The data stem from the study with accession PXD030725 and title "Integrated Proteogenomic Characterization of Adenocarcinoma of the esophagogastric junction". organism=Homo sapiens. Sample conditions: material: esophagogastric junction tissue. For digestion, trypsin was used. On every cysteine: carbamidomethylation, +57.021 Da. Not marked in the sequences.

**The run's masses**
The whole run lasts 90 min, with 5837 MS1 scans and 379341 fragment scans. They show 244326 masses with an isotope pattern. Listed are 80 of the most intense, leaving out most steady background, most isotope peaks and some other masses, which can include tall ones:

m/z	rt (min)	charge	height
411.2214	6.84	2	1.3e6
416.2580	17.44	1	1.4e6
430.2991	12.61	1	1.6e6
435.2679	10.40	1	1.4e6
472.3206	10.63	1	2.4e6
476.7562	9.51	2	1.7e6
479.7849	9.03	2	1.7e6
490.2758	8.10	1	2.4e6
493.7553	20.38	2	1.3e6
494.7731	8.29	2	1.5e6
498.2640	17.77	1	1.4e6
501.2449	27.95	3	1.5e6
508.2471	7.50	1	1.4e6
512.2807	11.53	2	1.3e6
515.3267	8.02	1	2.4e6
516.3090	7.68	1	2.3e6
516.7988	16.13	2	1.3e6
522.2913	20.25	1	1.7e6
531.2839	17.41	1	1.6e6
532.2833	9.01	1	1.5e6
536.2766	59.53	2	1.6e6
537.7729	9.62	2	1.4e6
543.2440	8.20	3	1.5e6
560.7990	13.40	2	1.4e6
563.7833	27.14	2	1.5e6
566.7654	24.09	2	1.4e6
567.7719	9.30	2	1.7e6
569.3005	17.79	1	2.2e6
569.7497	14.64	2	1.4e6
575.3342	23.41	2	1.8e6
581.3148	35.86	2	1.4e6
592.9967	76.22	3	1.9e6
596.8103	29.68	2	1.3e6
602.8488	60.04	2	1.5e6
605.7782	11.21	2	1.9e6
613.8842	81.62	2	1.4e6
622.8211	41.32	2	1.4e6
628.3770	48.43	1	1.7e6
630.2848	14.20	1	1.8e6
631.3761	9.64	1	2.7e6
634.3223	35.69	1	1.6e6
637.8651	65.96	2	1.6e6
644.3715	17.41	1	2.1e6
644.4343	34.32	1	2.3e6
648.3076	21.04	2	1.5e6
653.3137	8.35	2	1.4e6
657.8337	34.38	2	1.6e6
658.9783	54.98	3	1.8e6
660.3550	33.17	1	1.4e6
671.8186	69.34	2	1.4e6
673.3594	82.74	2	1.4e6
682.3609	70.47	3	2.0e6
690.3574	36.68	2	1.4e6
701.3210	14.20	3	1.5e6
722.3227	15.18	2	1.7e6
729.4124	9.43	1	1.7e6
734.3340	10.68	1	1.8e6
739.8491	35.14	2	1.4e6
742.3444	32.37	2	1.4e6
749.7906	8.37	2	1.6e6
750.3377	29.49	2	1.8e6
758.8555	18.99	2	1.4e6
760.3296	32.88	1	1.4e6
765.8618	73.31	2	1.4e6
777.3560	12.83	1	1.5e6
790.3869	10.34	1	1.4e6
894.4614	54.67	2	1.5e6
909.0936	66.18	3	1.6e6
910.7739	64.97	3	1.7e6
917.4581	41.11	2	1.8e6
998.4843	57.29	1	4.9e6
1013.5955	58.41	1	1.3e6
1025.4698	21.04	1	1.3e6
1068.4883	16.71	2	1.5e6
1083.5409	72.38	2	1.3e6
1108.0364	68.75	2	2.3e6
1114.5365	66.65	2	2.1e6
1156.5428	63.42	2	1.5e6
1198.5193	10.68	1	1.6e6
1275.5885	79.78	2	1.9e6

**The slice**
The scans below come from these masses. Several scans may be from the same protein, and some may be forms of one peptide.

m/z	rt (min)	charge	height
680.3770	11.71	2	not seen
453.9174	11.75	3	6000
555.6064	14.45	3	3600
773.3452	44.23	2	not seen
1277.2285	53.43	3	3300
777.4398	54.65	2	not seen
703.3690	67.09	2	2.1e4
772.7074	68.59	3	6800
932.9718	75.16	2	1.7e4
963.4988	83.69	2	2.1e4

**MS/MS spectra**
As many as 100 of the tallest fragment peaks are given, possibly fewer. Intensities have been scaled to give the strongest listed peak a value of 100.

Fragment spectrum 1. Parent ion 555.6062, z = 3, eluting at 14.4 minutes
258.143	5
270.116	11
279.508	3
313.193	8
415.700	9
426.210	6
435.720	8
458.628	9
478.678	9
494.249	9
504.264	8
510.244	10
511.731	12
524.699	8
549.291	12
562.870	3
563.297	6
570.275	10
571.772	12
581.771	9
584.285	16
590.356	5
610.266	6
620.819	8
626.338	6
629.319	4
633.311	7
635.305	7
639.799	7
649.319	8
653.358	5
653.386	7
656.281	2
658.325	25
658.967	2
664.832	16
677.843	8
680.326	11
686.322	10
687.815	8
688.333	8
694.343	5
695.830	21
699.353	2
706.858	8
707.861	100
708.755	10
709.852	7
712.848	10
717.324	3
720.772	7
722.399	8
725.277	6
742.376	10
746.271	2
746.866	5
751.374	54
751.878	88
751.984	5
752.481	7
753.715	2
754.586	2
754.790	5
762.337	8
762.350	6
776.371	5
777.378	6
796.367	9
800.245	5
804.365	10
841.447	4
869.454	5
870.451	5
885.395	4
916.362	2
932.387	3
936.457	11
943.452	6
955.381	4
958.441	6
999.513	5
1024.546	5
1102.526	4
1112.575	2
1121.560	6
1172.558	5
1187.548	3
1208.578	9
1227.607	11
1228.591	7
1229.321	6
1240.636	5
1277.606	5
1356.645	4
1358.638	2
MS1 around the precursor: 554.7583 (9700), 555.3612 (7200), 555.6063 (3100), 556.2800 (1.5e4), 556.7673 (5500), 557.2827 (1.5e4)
Matched peaks:
ion	m/z
y(12)(2+)	707.861
y(13)(2+)+i	751.878
y(13)(2+)	751.374
y(11)(2+)	658.325
b(12)-H2O(2+)	686.322
y(13)-H2O(2+)	742.376
y(11)-H2O(2+)	649.319
y(4)	504.264
y(10)-H2O(2+)	620.819
y(5)	633.311
int. GRPD	426.210
y(6)	762.350
b(5)	563.297
y(10)-H2O	1240.636
y(2)-H2O	258.143
y(9)	1102.526
b(11)-NH3(2+)	629.319
y(12)-NH3(2+)	699.353
Shortlist:
- YSVGRPDKEELDEK 99%
From: LisH domain-containing protein ARMC9 (ARMC9, Q7Z3E5)

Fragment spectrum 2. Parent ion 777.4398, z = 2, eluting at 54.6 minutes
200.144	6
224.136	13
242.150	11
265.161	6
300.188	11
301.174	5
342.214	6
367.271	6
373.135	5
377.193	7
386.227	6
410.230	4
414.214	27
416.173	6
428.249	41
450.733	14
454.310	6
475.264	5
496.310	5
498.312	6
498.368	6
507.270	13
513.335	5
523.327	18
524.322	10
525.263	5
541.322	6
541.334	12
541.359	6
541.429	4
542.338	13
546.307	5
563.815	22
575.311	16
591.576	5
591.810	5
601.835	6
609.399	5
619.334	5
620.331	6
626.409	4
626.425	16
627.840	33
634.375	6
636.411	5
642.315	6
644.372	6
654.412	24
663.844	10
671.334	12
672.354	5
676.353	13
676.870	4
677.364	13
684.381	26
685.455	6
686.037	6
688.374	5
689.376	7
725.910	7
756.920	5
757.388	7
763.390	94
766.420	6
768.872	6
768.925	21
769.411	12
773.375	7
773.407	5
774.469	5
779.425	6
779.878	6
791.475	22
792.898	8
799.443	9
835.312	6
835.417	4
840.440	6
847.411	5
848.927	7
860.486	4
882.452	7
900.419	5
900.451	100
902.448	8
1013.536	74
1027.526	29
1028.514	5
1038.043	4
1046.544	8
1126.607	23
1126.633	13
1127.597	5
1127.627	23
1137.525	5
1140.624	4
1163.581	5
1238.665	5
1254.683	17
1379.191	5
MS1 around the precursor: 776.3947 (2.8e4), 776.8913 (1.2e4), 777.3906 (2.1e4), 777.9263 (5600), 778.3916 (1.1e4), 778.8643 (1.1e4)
Matched peaks:
ion	m/z
y(8)	900.451
y(7)	763.390
y(9)	1013.536
b(4)	428.249
y(11)(2+)	627.840
y(12)(2+)	684.381
b(6)	654.412
b(7)	791.475
y(10)(2+)	563.815
parent-NH3(2+)	768.925
b(5)-H2O	523.327
y(11)	1254.683
a(6)	626.425
y(5)	575.311
y(8)(2+)	450.733
y(9)(2+)	507.270
y(6)	676.353
y(10)	1126.633
b(5)	541.334
b(3)	300.188
int. LQ	242.150
y(8)-H2O	882.452
a(5)	513.335
y(11)-NH3(2+)	619.334
b(6)-H2O	636.411
b(8)-H2O	860.486
Shortlist:
- SVLQLLHSTSDVVR 99%
From: LisH domain-containing protein ARMC9 (ARMC9, Q7Z3E5)

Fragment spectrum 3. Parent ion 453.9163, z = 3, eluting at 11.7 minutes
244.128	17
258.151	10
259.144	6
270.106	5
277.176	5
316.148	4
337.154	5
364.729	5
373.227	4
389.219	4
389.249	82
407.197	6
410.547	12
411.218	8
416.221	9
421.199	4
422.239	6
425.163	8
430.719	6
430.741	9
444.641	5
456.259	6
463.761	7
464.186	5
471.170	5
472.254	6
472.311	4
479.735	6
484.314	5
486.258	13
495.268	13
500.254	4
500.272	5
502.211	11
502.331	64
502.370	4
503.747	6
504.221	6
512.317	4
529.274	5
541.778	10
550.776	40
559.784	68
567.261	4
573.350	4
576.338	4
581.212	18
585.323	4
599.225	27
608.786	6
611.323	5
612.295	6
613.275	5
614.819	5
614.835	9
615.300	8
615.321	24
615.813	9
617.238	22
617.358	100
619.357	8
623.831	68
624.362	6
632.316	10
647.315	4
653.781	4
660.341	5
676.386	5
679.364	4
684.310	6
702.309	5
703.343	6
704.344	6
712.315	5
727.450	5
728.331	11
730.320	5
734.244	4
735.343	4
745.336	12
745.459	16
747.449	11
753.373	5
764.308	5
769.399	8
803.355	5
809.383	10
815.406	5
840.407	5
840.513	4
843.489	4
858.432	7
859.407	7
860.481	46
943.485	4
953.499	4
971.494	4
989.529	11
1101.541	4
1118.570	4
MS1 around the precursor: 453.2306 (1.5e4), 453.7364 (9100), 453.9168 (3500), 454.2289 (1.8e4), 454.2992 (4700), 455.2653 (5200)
Matched peaks:
ion	m/z
y(5)	617.358
y(3)	389.249
y(9)(2+)	559.784
y(10)(2+)	623.831
y(4)	502.331
y(7)	860.481
y(9)-H2O(2+)	550.776
y(10)-NH3(2+)	615.321
int. DK	244.128
y(6)	745.459
y(8)(2+)	495.268
b(8)(2+)	486.258
y(8)	989.529
int. KEED	502.211
y(2)-H2O	258.151
y(7)(2+)	430.741
y(10)(3+)	416.221
y(10)-H2O(2+)	614.835
b(5)	615.300
b(7)	858.432
y(2)-NH3	259.144
y(7)-NH3(2+)	422.239
y(6)-H2O	727.450
b(7)-H2O	840.407
b(4)	500.272
y(6)(2+)	373.227
b(8)	971.494
b(7)-NH3(2+)	421.199
y(9)	1118.570
y(9)-NH3	1101.541
b(8)-H2O	953.499
Shortlist:
- LKEEDKDIITR 99%
From: LisH domain-containing protein ARMC9 (ARMC9, Q7Z3E5)

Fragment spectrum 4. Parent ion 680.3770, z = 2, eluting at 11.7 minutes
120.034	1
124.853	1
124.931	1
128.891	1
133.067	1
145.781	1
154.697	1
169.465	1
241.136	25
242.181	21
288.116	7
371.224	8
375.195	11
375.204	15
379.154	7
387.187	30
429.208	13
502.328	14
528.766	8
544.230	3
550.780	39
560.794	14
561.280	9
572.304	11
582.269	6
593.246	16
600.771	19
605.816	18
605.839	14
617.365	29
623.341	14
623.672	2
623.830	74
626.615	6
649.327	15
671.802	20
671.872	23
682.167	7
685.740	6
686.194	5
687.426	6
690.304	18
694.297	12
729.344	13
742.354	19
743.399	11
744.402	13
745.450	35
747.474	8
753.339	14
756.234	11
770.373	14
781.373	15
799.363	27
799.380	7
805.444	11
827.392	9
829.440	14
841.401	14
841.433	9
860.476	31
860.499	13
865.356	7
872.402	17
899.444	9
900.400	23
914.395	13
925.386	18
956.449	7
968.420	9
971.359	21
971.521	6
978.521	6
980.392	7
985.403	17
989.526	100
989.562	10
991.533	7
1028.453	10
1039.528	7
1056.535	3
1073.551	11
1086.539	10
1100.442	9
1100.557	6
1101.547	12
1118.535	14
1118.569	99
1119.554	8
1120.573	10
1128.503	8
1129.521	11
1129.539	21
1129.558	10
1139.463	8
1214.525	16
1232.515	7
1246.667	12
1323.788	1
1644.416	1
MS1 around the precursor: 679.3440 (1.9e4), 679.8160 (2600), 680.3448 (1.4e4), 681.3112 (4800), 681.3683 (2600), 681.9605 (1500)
Same neutral mass as scan 3, at another charge and at about the same time. Shared peaks include that scan's y(4), y(5), y(6), y(7), y(8), y(9) and y(10)(2+).
Matched peaks:
ion	m/z
y(8)	989.526
y(9)	1118.569
y(10)(2+)	623.830
y(9)-H2O(2+)	550.780
y(6)	745.450
y(7)	860.476
int. KEE	387.187
y(5)	617.365
parent-NH3(2+)	671.872
b(7)-NH3	841.401
y(4)	502.328
y(10)	1246.667
y(9)-NH3	1101.547
b(6)	743.399
b(3)	371.224
y(9)-H2O	1100.557
b(8)	971.521
Shortlist:
- LKEEDKDIITR 99%
From: LisH domain-containing protein ARMC9 (ARMC9, Q7Z3E5)

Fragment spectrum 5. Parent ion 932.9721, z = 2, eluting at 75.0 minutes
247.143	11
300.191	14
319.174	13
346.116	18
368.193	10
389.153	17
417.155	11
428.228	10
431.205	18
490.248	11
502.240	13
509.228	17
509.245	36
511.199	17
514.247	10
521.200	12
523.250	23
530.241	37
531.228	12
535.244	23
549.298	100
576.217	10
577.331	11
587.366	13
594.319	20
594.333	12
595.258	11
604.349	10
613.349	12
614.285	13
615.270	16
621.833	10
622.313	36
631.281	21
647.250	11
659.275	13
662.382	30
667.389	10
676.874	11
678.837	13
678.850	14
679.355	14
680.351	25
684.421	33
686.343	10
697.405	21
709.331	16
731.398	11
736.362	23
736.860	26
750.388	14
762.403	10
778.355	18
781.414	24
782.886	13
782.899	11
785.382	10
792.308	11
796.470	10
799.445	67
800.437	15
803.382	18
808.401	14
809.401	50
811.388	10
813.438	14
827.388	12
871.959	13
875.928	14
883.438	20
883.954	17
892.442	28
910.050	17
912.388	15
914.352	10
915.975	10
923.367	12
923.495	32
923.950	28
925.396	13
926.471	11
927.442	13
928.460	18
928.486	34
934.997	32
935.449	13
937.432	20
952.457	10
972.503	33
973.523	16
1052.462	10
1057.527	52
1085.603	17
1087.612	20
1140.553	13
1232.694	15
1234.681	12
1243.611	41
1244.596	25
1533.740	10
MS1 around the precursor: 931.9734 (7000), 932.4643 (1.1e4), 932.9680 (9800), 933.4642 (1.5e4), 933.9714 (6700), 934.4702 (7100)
Matched peaks:
ion	m/z
y(5)	549.298
y(7)	799.445
y(9)	1057.527
y(10)	1243.611
b(4)	509.245
b(5)	622.313
y(8)	928.486
y(6)	662.382
parent-H2O(2+)	923.950
b(12)-H2O(2+)	736.860
y(12)(2+)	736.362
b(7)	937.432
y(14)(2+)	883.438
b(6)	808.401
y(11)(2+)+i	679.355
y(11)(2+)	678.850
a(5)	594.333
b(2)	247.143
Shortlist:
- VFFDLWEEHISSSIR 99%
From: LisH domain-containing protein ARMC9 (ARMC9, Q7Z3E5)

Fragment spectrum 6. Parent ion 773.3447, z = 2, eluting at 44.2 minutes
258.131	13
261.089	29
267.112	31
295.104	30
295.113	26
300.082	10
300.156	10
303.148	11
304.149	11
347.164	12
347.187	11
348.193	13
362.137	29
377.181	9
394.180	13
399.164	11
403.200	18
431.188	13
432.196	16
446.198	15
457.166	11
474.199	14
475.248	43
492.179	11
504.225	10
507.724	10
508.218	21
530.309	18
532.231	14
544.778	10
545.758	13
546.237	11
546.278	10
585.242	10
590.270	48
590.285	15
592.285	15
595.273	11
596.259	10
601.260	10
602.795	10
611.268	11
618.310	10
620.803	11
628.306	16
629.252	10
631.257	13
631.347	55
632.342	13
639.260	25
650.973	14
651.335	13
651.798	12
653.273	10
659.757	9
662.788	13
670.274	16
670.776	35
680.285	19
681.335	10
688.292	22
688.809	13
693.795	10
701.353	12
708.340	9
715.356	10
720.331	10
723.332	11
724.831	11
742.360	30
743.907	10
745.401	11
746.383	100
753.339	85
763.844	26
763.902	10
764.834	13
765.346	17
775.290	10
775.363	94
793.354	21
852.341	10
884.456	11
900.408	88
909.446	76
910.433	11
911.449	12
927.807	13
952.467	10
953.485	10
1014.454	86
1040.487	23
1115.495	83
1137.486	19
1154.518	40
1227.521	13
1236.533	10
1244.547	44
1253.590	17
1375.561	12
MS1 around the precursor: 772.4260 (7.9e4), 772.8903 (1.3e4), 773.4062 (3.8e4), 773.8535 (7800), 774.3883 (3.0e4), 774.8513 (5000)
Matched peaks:
ion	m/z
y(7)	900.408
y(8)	1014.454
y(6)	753.339
y(9)	1115.495
y(10)	1244.547
y(4)	475.248
int. MET	362.137
y(11)(2+)	688.292
b(7)	793.354
a(4)	403.200
y(5)	590.285
b(4)	431.188
y(10)-NH3	1227.521
parent-NH3(2+)	764.834
y(11)	1375.561
y(3)	347.187
b(6)-NH3	629.252
y(8)(2+)	507.724
y(6)(2+)	377.181
Shortlist:
- GLMETNFYDQAEK 99%
From: Tetratricopeptide repeat protein 38 (TTC38, Q5R3I4)

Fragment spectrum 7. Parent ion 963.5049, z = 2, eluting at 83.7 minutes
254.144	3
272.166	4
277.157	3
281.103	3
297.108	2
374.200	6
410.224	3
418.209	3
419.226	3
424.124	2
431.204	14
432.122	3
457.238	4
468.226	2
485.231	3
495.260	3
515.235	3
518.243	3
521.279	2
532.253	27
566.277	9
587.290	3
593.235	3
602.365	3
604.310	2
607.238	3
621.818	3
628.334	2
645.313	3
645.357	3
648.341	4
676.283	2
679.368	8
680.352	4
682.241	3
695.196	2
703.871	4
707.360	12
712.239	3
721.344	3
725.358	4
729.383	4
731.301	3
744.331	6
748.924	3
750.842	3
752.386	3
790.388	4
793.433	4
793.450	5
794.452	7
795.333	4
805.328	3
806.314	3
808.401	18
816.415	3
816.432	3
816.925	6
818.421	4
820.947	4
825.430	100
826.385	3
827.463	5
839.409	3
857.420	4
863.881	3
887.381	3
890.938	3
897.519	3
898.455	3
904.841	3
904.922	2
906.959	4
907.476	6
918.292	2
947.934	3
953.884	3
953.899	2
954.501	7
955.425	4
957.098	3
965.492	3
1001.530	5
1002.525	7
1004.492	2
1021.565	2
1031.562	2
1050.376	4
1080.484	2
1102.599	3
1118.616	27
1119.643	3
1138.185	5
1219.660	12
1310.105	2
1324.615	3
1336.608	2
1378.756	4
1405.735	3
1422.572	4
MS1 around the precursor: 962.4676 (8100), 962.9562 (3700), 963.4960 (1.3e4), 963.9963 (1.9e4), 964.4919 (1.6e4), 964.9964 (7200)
Matched peaks:
ion	m/z
y(14)(2+)	825.430
y(10)	1118.616
b(6)	808.401
b(5)	707.360
y(11)	1219.660
y(5)-NH3	566.277
y(6)-NH3	679.368
parent-H2O(2+)	954.501
y(14)-NH3(2+)	816.925
b(3)	374.200
y(7)	793.450
b(6)-H2O	790.388
y(15)(2+)	906.959
y(14)-H2O(2+)	816.432
y(12)	1405.735
b(2)	277.157
y(15)-NH3(2+)	898.455
b(4)	521.279
y(9)	1021.565
Shortlist:
- IYPFWTPDIPLSSYVK 99%
From: Tetratricopeptide repeat protein 38 (TTC38, Q5R3I4)

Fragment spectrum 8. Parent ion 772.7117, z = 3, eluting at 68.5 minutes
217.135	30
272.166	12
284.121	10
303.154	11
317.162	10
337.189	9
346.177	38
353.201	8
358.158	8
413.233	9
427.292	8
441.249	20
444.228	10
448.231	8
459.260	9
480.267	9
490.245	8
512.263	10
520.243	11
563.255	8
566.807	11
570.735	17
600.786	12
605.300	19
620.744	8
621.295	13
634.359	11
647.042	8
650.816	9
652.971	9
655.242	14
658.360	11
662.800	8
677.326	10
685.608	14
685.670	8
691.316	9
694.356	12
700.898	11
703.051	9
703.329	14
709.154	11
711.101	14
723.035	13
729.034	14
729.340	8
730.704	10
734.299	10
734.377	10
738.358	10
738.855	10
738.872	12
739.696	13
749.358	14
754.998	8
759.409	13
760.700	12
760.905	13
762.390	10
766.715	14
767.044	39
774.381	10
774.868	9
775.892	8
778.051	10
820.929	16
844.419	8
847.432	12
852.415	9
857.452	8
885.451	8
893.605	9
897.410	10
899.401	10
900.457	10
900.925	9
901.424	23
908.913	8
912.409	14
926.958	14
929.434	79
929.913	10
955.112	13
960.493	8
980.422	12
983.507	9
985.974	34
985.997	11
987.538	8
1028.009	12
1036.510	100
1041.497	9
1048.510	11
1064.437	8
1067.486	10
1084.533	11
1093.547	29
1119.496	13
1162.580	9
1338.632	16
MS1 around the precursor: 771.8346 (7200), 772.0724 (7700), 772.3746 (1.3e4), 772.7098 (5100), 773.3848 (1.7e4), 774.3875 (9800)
Matched peaks: none
Shortlist: no confident match

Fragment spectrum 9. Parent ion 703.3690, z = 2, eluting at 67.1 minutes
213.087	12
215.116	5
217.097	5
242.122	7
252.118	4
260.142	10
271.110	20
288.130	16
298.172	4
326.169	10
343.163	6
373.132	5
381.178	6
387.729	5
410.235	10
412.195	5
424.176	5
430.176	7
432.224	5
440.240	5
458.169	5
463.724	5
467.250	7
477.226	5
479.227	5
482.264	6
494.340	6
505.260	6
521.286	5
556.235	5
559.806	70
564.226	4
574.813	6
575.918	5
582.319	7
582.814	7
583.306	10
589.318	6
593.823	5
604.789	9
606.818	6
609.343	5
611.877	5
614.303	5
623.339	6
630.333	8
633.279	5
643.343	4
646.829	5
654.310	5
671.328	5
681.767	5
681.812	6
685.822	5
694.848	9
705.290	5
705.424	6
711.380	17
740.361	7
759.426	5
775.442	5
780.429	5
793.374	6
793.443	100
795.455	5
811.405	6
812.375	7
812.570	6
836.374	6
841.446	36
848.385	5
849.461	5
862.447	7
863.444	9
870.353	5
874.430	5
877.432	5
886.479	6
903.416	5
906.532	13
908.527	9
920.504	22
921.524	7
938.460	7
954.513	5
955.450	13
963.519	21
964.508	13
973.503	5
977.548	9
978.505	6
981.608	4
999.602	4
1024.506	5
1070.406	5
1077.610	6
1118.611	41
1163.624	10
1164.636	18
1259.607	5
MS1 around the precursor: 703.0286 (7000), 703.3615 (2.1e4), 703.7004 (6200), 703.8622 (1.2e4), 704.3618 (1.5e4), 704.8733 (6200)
Compared with scan 7, this peptide measures about 520.27 Da lighter. Recurring here: that scan's y(7) and y(10). Shifted by that mass: scan 7's b(6) to 288.130 (b(2) here).
Matched peaks:
ion	m/z
y(7)	793.443
y(10)(2+)	559.806
y(10)	1118.611
b(2)	288.130
y(8)	906.532
a(2)	260.142
int. PDI	326.169
y(5)	583.306
parent-NH3(2+)	694.848
int. PDIPLS	623.339
y(7)-H2O	775.442
b(11)	1259.607
Shortlist:
- WTPDIPLSSYVK 75%
From: Tetratricopeptide repeat protein 38 (TTC38, Q5R3I4), if the peptide is right

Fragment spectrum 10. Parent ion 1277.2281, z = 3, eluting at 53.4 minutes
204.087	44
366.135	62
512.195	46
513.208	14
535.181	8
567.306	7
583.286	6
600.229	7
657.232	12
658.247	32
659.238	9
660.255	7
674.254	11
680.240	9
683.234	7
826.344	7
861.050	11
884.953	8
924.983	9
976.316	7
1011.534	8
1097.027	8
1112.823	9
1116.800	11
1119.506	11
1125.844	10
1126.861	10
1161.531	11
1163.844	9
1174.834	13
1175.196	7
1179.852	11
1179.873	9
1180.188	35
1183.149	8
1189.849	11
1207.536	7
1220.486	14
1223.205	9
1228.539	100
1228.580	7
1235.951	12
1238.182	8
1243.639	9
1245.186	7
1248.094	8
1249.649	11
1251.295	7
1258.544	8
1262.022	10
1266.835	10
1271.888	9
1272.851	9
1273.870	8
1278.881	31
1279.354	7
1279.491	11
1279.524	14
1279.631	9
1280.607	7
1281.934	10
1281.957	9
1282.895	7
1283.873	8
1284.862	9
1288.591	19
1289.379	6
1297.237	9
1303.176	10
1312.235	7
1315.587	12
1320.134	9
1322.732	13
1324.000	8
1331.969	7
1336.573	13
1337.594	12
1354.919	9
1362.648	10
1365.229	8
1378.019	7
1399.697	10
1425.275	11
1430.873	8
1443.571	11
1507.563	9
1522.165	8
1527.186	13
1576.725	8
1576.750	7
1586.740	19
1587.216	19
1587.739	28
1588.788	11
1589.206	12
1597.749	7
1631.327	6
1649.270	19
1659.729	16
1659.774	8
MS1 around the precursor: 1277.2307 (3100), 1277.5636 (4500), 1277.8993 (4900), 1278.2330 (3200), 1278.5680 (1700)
Matched peaks: none
Shortlist: none found

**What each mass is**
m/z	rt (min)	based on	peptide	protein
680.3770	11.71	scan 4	LKEEDKDIITR	ARMC9
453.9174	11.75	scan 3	LKEEDKDIITR	ARMC9
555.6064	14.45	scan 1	YSVGRPDKEELDEK	ARMC9
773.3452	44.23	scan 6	GLMETNFYDQAEK	TTC38
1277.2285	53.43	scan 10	no label	-
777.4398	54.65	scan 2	SVLQLLHSTSDVVR	ARMC9
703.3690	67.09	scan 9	WTPDIPLSSYVK (uncertain)	TTC38, if the peptide is right
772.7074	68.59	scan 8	no label	-
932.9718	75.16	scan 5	VFFDLWEEHISSSIR	ARMC9
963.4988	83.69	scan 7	IYPFWTPDIPLSSYVK	TTC38

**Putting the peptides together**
- Scans 1, 2, 3, 4 and 5: 4 peptides of LisH domain-containing protein ARMC9 (ARMC9, Q7Z3E5). These scans cover residues 73-87, 111-124, 375-388 and 422-432 of its 818 residues.
- Scans 6 and 7: 2 peptides of Tetratricopeptide repeat protein 38 (TTC38, Q5R3I4). These scans cover residues 168-183 and 189-201 of its 469 residues. Scan 9 may belong here too.